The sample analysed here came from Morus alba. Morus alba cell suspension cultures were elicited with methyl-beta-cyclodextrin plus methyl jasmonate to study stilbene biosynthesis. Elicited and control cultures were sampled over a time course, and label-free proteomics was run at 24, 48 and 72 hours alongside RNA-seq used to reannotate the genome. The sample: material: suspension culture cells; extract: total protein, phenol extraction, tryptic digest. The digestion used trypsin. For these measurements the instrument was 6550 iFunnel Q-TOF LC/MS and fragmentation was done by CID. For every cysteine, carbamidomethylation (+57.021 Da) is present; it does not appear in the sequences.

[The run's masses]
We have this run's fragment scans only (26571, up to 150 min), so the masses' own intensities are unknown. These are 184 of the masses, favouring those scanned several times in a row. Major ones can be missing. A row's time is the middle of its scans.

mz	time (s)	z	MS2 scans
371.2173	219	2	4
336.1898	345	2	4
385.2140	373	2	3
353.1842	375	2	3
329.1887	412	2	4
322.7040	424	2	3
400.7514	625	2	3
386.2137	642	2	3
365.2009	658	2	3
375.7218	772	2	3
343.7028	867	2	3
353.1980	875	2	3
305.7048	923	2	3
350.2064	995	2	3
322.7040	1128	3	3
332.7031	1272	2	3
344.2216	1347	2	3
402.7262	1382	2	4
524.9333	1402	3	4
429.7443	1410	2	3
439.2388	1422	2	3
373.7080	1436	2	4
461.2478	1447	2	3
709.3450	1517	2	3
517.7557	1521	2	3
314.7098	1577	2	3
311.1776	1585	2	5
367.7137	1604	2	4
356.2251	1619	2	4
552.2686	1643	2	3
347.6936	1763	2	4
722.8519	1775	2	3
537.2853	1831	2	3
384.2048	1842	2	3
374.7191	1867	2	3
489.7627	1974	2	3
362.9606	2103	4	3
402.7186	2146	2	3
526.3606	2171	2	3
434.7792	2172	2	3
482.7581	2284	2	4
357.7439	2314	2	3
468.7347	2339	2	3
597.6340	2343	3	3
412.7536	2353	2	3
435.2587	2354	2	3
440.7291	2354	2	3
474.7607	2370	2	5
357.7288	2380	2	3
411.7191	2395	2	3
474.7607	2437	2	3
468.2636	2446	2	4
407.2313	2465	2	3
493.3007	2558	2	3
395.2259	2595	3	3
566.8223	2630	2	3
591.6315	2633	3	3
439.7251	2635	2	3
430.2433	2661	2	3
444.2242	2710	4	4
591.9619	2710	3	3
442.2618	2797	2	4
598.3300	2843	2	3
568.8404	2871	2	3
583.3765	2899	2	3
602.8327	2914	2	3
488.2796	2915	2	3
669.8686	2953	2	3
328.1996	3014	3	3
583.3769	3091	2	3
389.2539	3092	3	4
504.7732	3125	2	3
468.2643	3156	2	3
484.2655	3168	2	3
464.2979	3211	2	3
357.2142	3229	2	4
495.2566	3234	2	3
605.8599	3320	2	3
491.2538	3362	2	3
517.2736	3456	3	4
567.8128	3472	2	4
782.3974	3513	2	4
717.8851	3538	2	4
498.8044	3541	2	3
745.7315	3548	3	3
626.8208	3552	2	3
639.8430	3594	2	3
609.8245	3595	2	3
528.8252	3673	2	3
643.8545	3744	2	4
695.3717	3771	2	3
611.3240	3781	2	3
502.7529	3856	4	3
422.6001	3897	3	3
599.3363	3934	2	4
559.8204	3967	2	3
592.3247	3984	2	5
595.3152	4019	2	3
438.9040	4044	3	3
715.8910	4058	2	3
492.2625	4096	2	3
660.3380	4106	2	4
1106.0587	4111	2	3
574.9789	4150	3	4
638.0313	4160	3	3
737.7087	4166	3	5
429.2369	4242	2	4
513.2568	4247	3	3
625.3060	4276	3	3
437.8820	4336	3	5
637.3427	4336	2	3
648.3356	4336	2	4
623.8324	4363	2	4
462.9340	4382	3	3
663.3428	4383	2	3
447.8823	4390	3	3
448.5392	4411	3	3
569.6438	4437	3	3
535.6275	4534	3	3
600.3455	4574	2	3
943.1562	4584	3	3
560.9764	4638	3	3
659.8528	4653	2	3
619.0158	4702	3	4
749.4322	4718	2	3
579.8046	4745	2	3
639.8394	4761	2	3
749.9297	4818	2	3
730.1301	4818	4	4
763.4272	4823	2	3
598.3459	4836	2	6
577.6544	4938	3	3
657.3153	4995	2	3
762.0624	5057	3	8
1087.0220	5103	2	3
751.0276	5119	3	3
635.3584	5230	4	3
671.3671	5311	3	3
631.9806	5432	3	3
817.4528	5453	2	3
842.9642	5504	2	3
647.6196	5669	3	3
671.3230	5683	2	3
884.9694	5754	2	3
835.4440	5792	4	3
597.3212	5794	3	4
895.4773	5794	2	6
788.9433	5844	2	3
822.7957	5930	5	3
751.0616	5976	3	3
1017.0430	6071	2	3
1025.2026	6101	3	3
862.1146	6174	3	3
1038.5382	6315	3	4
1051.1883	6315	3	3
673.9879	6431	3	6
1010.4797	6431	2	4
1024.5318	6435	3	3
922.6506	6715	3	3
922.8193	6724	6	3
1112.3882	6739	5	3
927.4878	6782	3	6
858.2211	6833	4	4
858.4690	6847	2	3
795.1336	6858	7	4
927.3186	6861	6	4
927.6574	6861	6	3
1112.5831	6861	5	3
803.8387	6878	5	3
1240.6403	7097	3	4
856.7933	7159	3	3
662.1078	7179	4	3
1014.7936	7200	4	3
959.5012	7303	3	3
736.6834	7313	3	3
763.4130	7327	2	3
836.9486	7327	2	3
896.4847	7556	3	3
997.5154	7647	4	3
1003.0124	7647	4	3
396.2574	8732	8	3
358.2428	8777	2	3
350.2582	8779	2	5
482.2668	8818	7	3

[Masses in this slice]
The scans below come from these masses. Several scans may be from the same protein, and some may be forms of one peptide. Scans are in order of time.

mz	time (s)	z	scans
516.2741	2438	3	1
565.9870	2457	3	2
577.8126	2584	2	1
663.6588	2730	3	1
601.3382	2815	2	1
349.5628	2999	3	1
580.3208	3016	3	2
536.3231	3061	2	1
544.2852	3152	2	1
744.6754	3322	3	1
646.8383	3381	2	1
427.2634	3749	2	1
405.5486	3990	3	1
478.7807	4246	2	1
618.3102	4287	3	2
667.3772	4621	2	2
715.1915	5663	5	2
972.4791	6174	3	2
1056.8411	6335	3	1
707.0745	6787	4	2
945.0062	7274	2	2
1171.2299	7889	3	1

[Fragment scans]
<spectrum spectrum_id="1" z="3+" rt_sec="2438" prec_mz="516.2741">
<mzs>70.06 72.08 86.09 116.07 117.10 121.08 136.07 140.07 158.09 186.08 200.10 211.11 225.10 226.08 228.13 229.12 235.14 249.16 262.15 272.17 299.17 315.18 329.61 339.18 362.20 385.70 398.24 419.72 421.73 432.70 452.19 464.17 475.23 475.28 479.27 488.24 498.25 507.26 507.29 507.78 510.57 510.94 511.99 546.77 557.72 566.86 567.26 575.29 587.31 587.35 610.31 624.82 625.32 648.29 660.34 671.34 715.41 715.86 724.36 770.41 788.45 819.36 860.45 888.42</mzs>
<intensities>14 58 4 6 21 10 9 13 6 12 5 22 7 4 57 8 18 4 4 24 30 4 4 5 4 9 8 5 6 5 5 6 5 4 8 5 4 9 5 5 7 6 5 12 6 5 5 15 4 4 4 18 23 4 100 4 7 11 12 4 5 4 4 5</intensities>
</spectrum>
Suggested sequence: VQAVGVSPDRFESR
Estimated confidence: 90%
Not ruled out: none close
Interpreted peaks: 70.06 is immonium P | 72.08 is immonium V | 158.09 is y1-NH3 | 200.10 is internal-QA | 211.11 is b2-NH3 | 228.13 is b2 | 262.15 is y2 | 299.17 is b3 | 339.18 is y5-NH3^2+ | 398.24 is b4 | 488.24 is y8-H2O^2+ | 546.77 is y9^2+ | 575.29 is y10^2+ | 624.82 is y11^2+ | 625.32 is y11^2+ 13C | 660.34 is y12^2+ | 715.86 is y13-NH3^2+ | 724.36 is y13^2+ | 888.42 is y7-H2O

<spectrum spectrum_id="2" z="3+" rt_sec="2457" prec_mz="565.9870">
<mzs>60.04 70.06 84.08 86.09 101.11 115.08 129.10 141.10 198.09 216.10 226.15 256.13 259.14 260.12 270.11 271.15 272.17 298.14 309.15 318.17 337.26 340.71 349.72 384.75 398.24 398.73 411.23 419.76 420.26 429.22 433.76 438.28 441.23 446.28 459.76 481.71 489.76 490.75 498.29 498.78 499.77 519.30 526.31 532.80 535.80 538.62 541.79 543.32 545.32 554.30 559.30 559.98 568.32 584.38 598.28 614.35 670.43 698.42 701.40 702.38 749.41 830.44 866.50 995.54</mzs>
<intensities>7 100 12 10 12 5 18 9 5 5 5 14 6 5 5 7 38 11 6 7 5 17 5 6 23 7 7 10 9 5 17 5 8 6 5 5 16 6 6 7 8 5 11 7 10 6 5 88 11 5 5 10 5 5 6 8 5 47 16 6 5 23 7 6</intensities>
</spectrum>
Suggested sequence: KIIGATNPAESAPGTIR
Estimated confidence: 99%
Not ruled out: none close
Interpreted peaks: 60.04 is immonium S | 70.06 is immonium P | 84.08 is immonium K-NH3 | 86.09 is immonium L/I | 101.11 is a1 | 198.09 is internal-TN-H2O | 216.10 is internal-TN | 256.13 is internal-SAP | 272.17 is y5^2+ | 337.26 is b3-H2O | 340.71 is b7-H2O^2+ | 349.72 is b7^2+ | 398.24 is b8^2+ | 433.76 is b9^2+ | 446.28 is y4 | 489.76 is b10-NH3^2+ | 499.77 is y10^2+ | 526.31 is y5-NH3 | 532.80 is b11-H2O^2+ | 541.79 is b11^2+ | 543.32 is y5 | 559.98 is parent-H2O^3+ | 568.32 is b12-H2O^2+ | 584.38 is b6 | 614.35 is y6 | 698.42 is b7 | 701.40 is y7 | 830.44 is y8 | 866.50 is b9 | 995.54 is b10

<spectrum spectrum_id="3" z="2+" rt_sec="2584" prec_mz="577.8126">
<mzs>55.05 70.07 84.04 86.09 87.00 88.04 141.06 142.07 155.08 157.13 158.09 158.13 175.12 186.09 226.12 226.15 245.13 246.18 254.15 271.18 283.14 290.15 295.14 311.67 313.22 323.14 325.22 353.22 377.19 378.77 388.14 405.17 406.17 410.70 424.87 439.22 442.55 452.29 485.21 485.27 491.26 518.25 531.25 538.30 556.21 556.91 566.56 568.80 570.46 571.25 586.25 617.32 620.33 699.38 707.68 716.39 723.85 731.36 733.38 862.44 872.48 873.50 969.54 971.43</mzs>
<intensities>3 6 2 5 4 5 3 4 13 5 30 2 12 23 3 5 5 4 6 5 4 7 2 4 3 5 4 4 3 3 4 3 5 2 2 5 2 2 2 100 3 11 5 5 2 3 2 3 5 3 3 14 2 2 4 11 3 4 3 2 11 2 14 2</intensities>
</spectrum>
Suggested sequence: NAPGVVVIDDR
Estimated confidence: 99%
Not ruled out: none close
Interpreted peaks: 70.07 is immonium P | 86.09 is immonium L/I | 88.04 is immonium D | 155.08 is internal-PG | 158.09 is a2 | 175.12 is y1 | 186.09 is b2 | 226.12 is internal-APG | 254.15 is internal-PGV | 283.14 is b3 | 290.15 is y2 | 323.14 is b4-NH3 | 388.14 is y3-NH3 | 405.17 is y3 | 439.22 is b5 | 452.29 is internal-PGVVV | 485.27 is y9^2+ | 518.25 is y4 | 538.30 is b6 | 568.80 is parent-H2O^2+ | 617.32 is y5 | 620.33 is b7-NH3 | 716.39 is y6 | 872.48 is y8 | 969.54 is y9

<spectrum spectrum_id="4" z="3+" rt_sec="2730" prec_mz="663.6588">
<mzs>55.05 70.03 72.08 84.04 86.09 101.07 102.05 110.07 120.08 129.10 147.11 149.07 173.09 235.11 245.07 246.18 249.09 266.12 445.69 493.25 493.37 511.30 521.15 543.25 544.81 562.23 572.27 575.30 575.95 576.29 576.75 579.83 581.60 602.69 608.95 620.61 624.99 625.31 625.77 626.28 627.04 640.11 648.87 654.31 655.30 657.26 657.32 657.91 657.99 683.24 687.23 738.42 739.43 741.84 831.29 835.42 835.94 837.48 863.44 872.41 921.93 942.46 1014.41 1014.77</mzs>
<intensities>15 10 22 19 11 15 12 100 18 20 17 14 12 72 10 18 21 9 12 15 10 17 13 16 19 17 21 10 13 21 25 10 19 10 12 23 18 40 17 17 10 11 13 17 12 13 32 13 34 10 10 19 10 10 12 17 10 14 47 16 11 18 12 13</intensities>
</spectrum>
Suggested sequence: DFGEDHEALHVVQQHVK at M+1
Estimated confidence: 40%
Not ruled out: other (prob. 60%)
Interpreted peaks: 72.08 is immonium V | 84.04 is immonium E-H2O | 101.07 is immonium Q | 102.05 is immonium E | 110.07 is immonium H | 120.08 is immonium F | 147.11 is y1 | 235.11 is a2 | 246.18 is y2 | 493.25 is internal-VQQH | 511.30 is y4 | 625.77 is b11^2+ | 657.32 is parent-H2O^3+ | 683.24 is b6-H2O | 738.42 is y6 | 837.48 is y7 | 863.44 is y15^2+ | 1014.41 is b9

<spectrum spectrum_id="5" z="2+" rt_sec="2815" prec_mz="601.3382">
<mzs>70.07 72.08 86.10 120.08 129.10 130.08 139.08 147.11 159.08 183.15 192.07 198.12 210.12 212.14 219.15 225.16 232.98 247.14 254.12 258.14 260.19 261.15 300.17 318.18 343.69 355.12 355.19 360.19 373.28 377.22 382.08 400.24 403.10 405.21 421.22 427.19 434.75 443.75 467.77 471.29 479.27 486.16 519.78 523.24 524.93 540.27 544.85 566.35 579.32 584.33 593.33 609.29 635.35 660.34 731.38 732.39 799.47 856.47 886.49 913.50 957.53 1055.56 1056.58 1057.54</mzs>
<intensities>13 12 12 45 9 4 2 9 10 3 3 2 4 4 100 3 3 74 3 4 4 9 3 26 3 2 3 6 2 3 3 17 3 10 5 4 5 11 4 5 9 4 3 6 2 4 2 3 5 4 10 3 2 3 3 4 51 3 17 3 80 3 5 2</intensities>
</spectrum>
Suggested sequence: RFELNAPLNK
Estimated confidence: 90%
Not ruled out: none close
Interpreted peaks: 70.07 is immonium P | 86.10 is immonium L/I | 120.08 is immonium F | 129.10 is y1-H2O | 130.08 is y1-NH3 | 147.11 is y1 | 261.15 is y2 | 471.29 is y4 | 519.78 is b9-NH3^2+ | 660.34 is b5 | 731.38 is b6 | 1055.56 is b9

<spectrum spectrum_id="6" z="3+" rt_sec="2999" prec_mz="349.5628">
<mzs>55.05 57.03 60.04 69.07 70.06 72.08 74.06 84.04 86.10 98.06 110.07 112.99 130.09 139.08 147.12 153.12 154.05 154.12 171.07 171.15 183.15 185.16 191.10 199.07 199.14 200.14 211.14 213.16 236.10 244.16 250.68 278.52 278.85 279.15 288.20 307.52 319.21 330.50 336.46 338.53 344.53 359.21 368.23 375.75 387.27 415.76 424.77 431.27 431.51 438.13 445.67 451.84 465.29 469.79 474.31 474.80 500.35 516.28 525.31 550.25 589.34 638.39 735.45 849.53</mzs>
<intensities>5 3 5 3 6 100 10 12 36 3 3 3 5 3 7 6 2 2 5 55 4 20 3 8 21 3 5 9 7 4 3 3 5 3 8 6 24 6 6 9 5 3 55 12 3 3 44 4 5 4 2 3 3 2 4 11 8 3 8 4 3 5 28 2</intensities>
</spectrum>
Suggested sequence: none found

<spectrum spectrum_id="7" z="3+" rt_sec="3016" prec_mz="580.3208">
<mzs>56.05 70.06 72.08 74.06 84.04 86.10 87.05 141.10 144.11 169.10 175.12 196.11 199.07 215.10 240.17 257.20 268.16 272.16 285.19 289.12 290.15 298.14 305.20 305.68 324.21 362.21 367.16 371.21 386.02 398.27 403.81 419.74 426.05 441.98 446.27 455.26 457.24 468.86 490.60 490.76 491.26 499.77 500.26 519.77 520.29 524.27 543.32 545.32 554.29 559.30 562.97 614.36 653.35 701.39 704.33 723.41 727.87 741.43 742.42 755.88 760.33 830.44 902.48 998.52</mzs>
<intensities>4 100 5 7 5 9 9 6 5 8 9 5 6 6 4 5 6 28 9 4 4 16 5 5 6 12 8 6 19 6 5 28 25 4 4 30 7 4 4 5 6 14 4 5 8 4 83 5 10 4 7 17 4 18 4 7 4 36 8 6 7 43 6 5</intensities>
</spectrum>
Relative to scan 2, this peptide measures about 43.00 Da heavier. Recurring here: that scan's y4, y5, y5^2+, y6, y7, y8 and y10^2+. Shifted by that mass, divided by the ion's charge: scan 2's b7 to 741.43, b8^2+ to 419.74, b9^2+ to 455.26.
Suggested sequence: K[+43.0058]IIGATNPAESAPGTIR
Estimated confidence: 80%
Not ruled out: [+43.0058]-KIIGATNPAESAPGTIR (prob. 10%)
Interpreted peaks, taking the likeliest candidate: 70.06 is immonium P | 74.06 is immonium T | 84.04 is immonium E-H2O | 86.10 is immonium L/I | 87.05 is immonium N | 141.10 is internal-PA-CO | 144.11 is a1 | 169.10 is internal-PA | 175.12 is y1 | 257.20 is a2 | 268.16 is b2-NH3 | 272.16 is y5^2+ | 285.19 is b2 | 298.14 is internal-PAE | 305.68 is b6-NH3^2+ | 362.21 is b7-H2O^2+ | 398.27 is b3 | 419.74 is b8^2+ | 446.27 is y4 | 455.26 is b9^2+ | 490.76 is y10-H2O^2+ | 491.26 is y10-NH3^2+ | 499.77 is y10^2+ | 543.32 is y5 | 554.29 is b11-H2O^2+ | 614.36 is y6 | 701.39 is y7 | 723.41 is b7-H2O | 727.87 is y15^2+ | 741.43 is b7 | 830.44 is y8 | 998.52 is y10

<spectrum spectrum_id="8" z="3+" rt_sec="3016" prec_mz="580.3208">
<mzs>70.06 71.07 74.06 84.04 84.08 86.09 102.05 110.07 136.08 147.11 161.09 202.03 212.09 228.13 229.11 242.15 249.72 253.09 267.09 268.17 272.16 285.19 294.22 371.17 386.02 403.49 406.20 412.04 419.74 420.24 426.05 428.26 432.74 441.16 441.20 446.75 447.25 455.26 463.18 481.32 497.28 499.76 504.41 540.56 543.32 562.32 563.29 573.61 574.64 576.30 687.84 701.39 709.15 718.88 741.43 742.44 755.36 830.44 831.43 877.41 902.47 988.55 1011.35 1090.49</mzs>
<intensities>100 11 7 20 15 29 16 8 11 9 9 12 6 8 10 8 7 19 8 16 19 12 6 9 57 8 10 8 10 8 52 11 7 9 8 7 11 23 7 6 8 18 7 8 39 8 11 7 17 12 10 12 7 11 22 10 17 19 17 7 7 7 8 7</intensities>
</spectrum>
Suggested sequence: K[+43.0058]IIGATNPAESAPGTIR
Estimated confidence: 40%
Not ruled out: other (prob. 60%)
Interpreted peaks: 70.06 is immonium P | 74.06 is immonium T | 84.04 is immonium E-H2O | 86.09 is immonium L/I | 102.05 is immonium E | 268.17 is b2-NH3 | 272.16 is y5^2+ | 285.19 is b2 | 419.74 is b8^2+ | 428.26 is y4-H2O | 446.75 is b9-NH3^2+ | 455.26 is b9^2+ | 499.76 is y10^2+ | 543.32 is y5 | 563.29 is b11^2+ | 574.64 is parent-NH3^3+ | 701.39 is y7 | 718.88 is y15-H2O^2+ | 741.43 is b7 | 830.44 is y8

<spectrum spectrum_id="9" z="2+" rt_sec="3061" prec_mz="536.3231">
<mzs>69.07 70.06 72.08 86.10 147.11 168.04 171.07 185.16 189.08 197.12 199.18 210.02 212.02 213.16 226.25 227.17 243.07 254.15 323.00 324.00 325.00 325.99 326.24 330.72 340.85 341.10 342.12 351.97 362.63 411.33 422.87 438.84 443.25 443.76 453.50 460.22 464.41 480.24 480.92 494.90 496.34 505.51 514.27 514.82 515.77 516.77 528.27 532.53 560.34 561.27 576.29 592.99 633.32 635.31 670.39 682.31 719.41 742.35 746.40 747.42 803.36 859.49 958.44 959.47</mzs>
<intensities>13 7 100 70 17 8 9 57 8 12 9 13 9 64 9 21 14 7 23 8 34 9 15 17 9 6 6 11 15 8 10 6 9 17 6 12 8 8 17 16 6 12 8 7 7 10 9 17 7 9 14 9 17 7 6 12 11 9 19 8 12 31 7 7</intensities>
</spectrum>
Suggested sequence: IVLIGDSAVGK
Estimated confidence: 95%
Not ruled out: none close
Interpreted peaks: 72.08 is immonium V | 86.10 is immonium L/I | 147.11 is y1 | 185.16 is a2 | 199.18 is internal-LI-CO | 213.16 is b2 | 227.17 is internal-LI | 326.24 is b3 | 443.25 is y5-H2O | 496.34 is b5 | 576.29 is y6 | 633.32 is y7 | 746.40 is y8 | 859.49 is y9

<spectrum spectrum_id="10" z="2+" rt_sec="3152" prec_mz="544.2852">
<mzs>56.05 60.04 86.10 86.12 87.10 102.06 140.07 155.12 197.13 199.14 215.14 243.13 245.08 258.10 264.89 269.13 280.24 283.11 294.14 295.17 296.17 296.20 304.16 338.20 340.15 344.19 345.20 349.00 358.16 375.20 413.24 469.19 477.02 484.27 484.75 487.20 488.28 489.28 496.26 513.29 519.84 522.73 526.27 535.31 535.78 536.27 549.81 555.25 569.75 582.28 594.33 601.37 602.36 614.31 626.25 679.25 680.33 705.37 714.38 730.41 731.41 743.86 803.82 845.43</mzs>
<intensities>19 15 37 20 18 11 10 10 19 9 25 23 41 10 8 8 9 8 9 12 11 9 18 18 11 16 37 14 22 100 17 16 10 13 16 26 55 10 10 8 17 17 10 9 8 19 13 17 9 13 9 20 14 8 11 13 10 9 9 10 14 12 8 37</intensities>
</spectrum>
Suggested sequence: ELDEIIAER
Estimated confidence: 99%
Not ruled out: none close
Interpreted peaks: 86.10 is immonium L/I | 102.06 is a1 | 215.14 is a2 | 243.13 is b2 | 245.08 is internal-DE | 304.16 is y2 | 340.15 is b3-H2O | 358.16 is b3 | 375.20 is y3 | 469.19 is b4-H2O | 487.20 is b4 | 488.28 is y4 | 535.78 is parent-NH3^2+ | 582.28 is b5-H2O | 601.37 is y5 | 730.41 is y6 | 845.43 is y7

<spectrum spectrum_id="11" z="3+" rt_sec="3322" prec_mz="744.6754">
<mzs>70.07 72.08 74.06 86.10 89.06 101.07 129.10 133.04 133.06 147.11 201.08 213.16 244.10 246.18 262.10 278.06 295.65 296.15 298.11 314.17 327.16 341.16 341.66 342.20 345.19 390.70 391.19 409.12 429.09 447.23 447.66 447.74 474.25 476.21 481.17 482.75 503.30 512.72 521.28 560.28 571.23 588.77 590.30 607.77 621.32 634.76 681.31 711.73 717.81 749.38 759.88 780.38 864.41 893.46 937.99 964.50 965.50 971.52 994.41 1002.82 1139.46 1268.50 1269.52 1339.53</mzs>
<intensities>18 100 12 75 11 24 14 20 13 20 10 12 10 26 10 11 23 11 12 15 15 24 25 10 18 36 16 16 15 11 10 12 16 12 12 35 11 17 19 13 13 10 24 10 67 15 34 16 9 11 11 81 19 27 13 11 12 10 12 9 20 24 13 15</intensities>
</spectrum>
Suggested sequence: HAAQLCVLAEDCDQPDYVK
Estimated confidence: 99%
Not ruled out: none close
Interpreted peaks: 70.07 is immonium P | 72.08 is immonium V | 74.06 is y1^2+ | 86.10 is immonium L/I | 101.07 is immonium Q | 129.10 is y1-H2O | 133.04 is immonium C(cam) | 147.11 is y1 | 213.16 is internal-VL | 246.18 is y2 | 314.17 is internal-LAE | 341.16 is b6^2+ | 390.70 is b7^2+ | 447.23 is b8^2+ | 447.74 is b8^2+ 13C | 474.25 is b9-NH3^2+ | 482.75 is b9^2+ | 512.72 is y8^2+ | 521.28 is b5 | 621.32 is y5 | 634.76 is y10^2+ | 681.31 is b6 | 717.81 is y12-H2O^2+ | 749.38 is y6 | 780.38 is b7 | 864.41 is y7 | 893.46 is b8 | 964.50 is b9 | 965.50 is b9 13C | 1139.46 is y9 | 1268.50 is y10 | 1339.53 is y11

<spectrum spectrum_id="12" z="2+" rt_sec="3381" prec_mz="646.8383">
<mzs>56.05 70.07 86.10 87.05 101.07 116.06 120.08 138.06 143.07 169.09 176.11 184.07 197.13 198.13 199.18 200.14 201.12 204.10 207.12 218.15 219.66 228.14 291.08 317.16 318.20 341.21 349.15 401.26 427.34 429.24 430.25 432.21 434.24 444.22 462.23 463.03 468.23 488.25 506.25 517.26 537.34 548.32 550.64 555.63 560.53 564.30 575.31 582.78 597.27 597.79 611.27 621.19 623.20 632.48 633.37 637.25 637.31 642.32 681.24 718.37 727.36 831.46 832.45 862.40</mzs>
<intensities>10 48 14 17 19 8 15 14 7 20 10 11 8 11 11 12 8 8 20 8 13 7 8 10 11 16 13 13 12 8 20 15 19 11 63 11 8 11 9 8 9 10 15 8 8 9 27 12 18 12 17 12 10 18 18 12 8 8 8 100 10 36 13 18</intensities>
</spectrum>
Suggested sequence: no reliable match

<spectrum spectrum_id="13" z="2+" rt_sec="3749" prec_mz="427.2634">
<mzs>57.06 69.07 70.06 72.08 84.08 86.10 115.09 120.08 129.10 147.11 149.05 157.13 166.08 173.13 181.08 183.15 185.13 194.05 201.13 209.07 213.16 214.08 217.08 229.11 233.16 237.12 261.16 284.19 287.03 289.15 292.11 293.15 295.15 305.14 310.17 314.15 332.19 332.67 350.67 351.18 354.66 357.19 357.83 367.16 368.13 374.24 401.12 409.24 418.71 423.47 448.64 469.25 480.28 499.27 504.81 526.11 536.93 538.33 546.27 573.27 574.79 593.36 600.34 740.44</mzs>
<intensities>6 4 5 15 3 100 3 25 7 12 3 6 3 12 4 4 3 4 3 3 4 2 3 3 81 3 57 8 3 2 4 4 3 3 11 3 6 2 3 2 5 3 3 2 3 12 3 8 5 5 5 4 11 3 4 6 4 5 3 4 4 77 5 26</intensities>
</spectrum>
Suggested sequence: LFLAVYK
Estimated confidence: 99%
Not ruled out: none close
Interpreted peaks: 72.08 is immonium V | 86.10 is immonium L/I | 120.08 is immonium F | 129.10 is y1-H2O | 147.11 is y1 | 233.16 is a2 | 261.16 is b2 | 284.19 is internal-LAV | 293.15 is y2-NH3 | 310.17 is y2 | 374.24 is b3 | 409.24 is y3 | 480.28 is y4 | 593.36 is y5 | 740.44 is y6

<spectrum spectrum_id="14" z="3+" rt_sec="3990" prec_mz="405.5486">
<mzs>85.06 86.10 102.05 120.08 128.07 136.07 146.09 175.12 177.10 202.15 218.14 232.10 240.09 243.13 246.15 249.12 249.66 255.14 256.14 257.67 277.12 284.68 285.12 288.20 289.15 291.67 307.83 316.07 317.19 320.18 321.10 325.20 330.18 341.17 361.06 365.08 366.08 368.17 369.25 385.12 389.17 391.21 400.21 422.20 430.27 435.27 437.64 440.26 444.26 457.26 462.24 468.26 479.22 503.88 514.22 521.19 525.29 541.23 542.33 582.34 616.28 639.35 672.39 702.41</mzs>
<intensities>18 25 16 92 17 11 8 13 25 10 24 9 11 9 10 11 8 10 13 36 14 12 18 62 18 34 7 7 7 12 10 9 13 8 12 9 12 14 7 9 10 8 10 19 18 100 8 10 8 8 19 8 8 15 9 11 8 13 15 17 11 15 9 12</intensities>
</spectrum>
Suggested sequence: FEQK[+43.0058]GFFLR
Estimated confidence: 90%
Not ruled out: none close
Interpreted peaks: 86.10 is immonium L/I | 102.05 is immonium E | 120.08 is immonium F | 175.12 is y1 | 218.14 is y3^2+ | 249.12 is a2 | 277.12 is b2 | 288.20 is y2 | 291.67 is y4^2+ | 435.27 is y3 | 582.34 is y4 | 639.35 is y5

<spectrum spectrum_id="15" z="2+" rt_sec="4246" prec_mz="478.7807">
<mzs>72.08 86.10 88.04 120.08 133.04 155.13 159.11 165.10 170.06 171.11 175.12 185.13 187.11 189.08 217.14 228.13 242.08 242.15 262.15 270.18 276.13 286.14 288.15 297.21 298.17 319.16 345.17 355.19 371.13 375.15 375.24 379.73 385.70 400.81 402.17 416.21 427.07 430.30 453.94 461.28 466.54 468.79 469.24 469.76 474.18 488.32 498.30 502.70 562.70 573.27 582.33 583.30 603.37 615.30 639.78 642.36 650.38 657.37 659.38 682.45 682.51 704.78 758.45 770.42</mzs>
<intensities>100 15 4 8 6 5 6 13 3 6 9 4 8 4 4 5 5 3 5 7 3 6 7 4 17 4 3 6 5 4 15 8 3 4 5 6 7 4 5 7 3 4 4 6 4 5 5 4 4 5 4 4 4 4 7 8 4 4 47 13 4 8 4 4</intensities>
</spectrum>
Suggested sequence: [+27.9949]-GLVGNIISR
Estimated confidence: 90%
Not ruled out: none close
Interpreted peaks: 72.08 is immonium V | 86.10 is immonium L/I | 171.11 is a2 | 175.12 is y1 | 262.15 is y2 | 298.17 is b3 | 355.19 is b4 | 375.24 is y3 | 379.73 is y7^2+ | 469.24 is b5 | 488.32 is y4 | 582.33 is b6 | 642.36 is y6-NH3 | 659.38 is y6 | 758.45 is y7

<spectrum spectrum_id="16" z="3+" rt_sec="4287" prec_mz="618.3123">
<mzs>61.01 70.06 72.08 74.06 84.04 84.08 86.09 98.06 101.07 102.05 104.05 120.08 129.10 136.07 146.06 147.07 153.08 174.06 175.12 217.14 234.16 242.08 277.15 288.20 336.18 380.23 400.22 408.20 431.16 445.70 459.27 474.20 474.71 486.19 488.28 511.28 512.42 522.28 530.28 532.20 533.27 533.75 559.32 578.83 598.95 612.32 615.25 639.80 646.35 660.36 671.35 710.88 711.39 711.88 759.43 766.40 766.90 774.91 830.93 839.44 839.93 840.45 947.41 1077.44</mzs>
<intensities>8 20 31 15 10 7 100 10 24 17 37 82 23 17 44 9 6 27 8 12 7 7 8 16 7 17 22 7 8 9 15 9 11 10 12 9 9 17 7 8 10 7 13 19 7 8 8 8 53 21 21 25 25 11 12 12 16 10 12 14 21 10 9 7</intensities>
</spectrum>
Suggested sequence: VFDK[+43.0058]DQNGFISAAELR
Estimated confidence: 65%
Not ruled out: [+43.0058]-VFDKDQNGFISAAELR (prob. 25%)
Interpreted peaks, taking the likeliest candidate: 72.08 is immonium V | 84.04 is immonium E-H2O | 86.09 is immonium L/I | 101.07 is immonium Q | 102.05 is immonium E | 120.08 is immonium F | 175.12 is y1 | 288.20 is y2 | 380.23 is y7^2+ | 400.22 is y3-NH3 | 445.70 is b7^2+ | 488.28 is y4 | 530.28 is y10-H2O^2+ | 533.27 is b4 | 559.32 is y5 | 646.35 is y6 | 759.43 is y7 | 947.41 is b8

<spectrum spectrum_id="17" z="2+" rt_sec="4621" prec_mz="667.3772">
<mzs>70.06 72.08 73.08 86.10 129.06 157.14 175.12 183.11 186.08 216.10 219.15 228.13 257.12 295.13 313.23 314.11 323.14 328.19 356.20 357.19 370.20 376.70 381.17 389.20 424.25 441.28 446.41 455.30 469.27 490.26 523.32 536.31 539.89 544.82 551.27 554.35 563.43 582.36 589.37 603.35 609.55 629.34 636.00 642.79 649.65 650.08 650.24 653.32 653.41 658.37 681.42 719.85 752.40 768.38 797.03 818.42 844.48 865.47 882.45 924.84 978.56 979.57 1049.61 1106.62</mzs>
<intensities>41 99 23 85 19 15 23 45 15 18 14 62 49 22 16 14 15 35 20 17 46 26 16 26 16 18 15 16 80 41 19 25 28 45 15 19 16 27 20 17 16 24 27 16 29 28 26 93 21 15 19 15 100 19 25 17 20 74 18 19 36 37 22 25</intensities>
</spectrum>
Suggested sequence: unknown

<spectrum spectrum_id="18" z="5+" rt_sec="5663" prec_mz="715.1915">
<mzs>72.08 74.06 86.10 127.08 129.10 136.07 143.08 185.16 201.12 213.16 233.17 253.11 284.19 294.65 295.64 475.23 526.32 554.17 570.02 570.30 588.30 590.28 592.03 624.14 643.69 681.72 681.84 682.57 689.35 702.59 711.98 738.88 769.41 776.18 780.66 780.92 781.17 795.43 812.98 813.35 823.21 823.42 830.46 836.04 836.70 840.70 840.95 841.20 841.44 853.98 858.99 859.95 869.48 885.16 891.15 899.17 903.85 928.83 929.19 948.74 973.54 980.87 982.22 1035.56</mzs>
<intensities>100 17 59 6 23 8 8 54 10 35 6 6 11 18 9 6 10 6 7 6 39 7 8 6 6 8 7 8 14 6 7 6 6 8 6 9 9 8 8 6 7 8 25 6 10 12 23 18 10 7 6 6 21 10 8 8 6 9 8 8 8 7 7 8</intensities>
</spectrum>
Suggested sequence: unknown

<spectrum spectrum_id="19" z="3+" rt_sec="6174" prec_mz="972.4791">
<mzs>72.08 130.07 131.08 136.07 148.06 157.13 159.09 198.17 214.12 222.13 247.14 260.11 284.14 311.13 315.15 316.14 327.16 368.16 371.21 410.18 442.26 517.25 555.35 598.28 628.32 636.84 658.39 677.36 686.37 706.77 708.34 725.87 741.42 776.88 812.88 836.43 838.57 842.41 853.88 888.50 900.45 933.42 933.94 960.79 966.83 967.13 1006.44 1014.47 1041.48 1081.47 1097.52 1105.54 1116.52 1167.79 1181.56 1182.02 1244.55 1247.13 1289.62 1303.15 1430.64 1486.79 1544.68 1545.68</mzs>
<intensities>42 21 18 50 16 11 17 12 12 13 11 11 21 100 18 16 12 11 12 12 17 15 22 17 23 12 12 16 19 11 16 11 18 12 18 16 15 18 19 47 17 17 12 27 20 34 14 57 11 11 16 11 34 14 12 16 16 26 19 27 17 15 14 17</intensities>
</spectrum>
Suggested sequence: KEIALWFPEGTVNWQSNAHPWIYE
Estimated confidence: 90%
Not ruled out: none close
Interpreted peaks: 72.08 is immonium V | 136.07 is immonium Y | 148.06 is y1 | 214.12 is internal-VN | 284.14 is internal-PW | 311.13 is y2 | 371.21 is b6^2+ | 410.18 is internal-SNAH | 442.26 is b4 | 555.35 is b5 | 598.28 is internal-PEGTVN | 628.32 is b11-NH3^2+ | 636.84 is b11^2+ | 677.36 is b12-H2O^2+ | 686.37 is b12^2+ | 741.42 is b6 | 836.43 is b14^2+ | 888.50 is b7 | 900.45 is b15^2+ | 1014.47 is y17^2+ | 1116.52 is y9 | 1244.55 is y10 | 1303.15 is b22^2+ | 1430.64 is y11 | 1544.68 is y12 | 1545.68 is y12 13C

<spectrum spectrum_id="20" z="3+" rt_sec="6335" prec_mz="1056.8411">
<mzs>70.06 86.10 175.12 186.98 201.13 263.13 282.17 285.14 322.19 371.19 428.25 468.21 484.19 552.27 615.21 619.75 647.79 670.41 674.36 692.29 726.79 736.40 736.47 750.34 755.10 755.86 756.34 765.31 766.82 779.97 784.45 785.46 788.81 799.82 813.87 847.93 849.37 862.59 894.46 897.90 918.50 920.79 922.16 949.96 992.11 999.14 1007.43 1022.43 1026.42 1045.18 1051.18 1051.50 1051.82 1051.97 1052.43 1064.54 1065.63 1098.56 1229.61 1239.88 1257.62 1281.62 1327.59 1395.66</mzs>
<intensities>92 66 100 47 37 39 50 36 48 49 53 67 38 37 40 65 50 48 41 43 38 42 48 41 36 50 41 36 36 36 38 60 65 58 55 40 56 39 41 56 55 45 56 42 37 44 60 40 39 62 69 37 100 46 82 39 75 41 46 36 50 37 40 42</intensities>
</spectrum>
Suggested sequence: QEDGPEHTIFVGDLSADVTDFTLQETFR at M+1
Estimated confidence: 60%
Not ruled out: other (prob. 40%)
Interpreted peaks: 70.06 is immonium P | 86.10 is immonium L/I | 175.12 is y1 | 322.19 is y2 | 552.27 is y4 | 894.46 is y7 | 897.90 is b17-NH3^2+ | 1007.43 is b9 | 1257.62 is y10

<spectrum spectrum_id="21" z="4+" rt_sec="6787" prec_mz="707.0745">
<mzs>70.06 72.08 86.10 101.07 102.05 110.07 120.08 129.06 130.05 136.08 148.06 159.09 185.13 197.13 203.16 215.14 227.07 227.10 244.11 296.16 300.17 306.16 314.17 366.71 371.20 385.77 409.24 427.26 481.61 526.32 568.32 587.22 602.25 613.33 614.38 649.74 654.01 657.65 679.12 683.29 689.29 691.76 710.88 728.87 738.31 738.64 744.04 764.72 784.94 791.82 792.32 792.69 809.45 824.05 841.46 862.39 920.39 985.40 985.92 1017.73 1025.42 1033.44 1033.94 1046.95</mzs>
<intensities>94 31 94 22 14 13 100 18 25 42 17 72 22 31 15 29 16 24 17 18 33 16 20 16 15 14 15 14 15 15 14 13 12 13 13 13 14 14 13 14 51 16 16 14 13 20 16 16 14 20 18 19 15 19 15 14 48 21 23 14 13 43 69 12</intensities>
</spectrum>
Suggested sequence: unknown

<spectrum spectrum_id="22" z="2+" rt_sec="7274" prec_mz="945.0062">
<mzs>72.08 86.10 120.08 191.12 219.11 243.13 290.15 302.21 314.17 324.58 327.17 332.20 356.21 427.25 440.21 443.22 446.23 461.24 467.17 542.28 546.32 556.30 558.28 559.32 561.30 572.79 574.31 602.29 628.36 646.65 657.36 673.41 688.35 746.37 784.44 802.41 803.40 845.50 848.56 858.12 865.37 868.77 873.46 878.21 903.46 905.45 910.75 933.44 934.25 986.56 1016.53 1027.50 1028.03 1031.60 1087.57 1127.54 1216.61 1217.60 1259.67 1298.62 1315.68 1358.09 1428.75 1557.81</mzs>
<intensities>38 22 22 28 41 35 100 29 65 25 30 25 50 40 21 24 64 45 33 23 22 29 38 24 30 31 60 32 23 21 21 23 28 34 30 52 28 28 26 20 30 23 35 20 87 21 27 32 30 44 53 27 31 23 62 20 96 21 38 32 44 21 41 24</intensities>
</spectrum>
Suggested sequence: FALEIVEAITNEIGVDR
Estimated confidence: 99%
Not ruled out: none close
Interpreted peaks: 72.08 is immonium V | 86.10 is immonium L/I | 120.08 is immonium F | 191.12 is a2 | 219.11 is b2 | 290.15 is y2 | 332.20 is b3 | 427.25 is internal-ALEI | 443.22 is b4-H2O | 446.23 is y4 | 461.24 is b4 | 542.28 is y5-NH3 | 546.32 is a5 | 556.30 is b5-H2O | 559.32 is y5 | 574.31 is b5 | 688.35 is y6 | 784.44 is b7-H2O | 802.41 is y7 | 873.46 is b8 | 903.46 is y8 | 986.56 is b9 | 1016.53 is y9 | 1087.57 is y10 | 1216.61 is y11 | 1315.68 is y12 | 1428.75 is y13 | 1557.81 is y14

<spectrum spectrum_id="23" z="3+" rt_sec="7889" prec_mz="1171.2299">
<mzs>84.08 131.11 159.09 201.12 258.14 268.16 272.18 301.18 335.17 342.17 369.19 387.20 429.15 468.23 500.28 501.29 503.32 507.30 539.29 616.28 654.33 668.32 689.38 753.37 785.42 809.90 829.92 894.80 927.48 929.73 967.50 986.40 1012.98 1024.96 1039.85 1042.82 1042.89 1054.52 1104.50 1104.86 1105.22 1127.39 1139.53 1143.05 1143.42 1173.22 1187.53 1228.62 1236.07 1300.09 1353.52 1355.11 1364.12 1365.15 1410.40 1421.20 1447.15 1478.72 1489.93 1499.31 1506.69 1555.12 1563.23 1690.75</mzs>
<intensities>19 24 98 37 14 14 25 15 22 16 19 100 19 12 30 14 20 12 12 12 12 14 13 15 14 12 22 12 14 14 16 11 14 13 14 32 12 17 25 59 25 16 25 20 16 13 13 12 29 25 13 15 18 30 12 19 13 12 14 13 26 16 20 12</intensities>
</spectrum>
Suggested sequence: SLWIGDLQQWMEENYLISCFAHTGEALTAK
Estimated confidence: 90%
Not ruled out: none close
Interpreted peaks: 159.09 is immonium W | 201.12 is b2 | 369.19 is b3-H2O | 387.20 is b3 | 500.28 is b4 | 503.32 is y5 | 539.29 is b5-H2O | 654.33 is b6-H2O | 689.38 is y7 | 753.37 is y14^2+ | 785.42 is b7 | 927.48 is y9 | 1012.98 is y18^2+ | 1143.05 is y20^2+ | 1236.07 is y21^2+ | 1300.09 is y22^2+ | 1355.11 is y23-H2O^2+ | 1364.12 is y23^2+ | 1506.69 is y26^2+ | 1563.23 is y27^2+

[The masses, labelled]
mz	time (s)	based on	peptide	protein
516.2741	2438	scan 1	VQAVGVSPDRFESR	Uncharacterized protein (W9R7K2)
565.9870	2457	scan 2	KIIGATNPAESAPGTIR	Nucleoside diphosphate kinase (W9SL33)
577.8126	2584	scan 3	NAPGVVVIDDR	aspartate-semialdehyde dehydrogenase (W9R0S2)
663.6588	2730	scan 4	DFGEDHEALHVVQQHVK at M+1 (only a guess)	40S ribosomal protein S12 (W9R0I8), if the peptide is right
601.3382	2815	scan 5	RFELNAPLNK	Putative 12-oxophytodienoate reductase 11 (W9S0R4)
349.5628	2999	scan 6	unassigned	-
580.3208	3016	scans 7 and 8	K[+43.0058]IIGATNPAESAPGTIR (site uncertain)	Nucleoside diphosphate kinase (W9SL33)
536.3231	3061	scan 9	IVLIGDSAVGK	Ras-related protein RABA5c (W9RDQ1)
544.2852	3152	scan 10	ELDEIIAER	VWFA domain-containing protein (W9R5A0)
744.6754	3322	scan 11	HAAQLCVLAEDCDQPDYVK	40S ribosomal protein S12 (W9R0I8)
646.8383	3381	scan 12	unassigned	-
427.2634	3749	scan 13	LFLAVYK	Uncharacterized protein (W9R7K2)
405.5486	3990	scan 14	FEQK[+43.0058]GFFLR	Nucleoside diphosphate kinase (W9SL33)
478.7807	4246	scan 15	[+27.9949]-GLVGNIISR	Nucleoside diphosphate kinase (W9SL33)
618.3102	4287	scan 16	VFDK[+43.0058]DQNGFISAAELR (site uncertain)	Calmodulin-related protein (W9SI08)
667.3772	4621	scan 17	unassigned	-
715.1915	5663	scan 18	unassigned	-
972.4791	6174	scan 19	KEIALWFPEGTVNWQSNAHPWIYE	Nucleoside diphosphate kinase (W9SL33)
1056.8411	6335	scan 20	QEDGPEHTIFVGDLSADVTDFTLQETFR at M+1 (uncertain)	Polyadenylate-binding protein RBP45 (W9QQ20), if the peptide is right
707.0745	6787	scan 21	unassigned	-
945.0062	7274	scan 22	FALEIVEAITNEIGVDR	Putative 12-oxophytodienoate reductase 11 (W9S0R4)
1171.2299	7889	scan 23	SLWIGDLQQWMEENYLISCFAHTGEALTAK	Polyadenylate-binding protein RBP45 (W9QQ20)

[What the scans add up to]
- Scans 1 and 13: 2 peptides of Uncharacterized protein (L484_001701, W9R7K2, Morus notabilis). These scans cover residues 173-179 and 320-333 of its 385 residues.
- Scans 2, 7, 14, 15 and 19: 4 peptides of Nucleoside diphosphate kinase (L484_001634, W9SL33, Morus notabilis). These scans cover residues 16-33, 86-102 and 125-148 of its 148 residues. Scan 8 may belong here too.
- Scans 5 and 22: 2 peptides of Putative 12-oxophytodienoate reductase 11 (L484_014299, W9S0R4, Morus notabilis). These scans cover residues 215-231 and 338-347 of its 372 residues.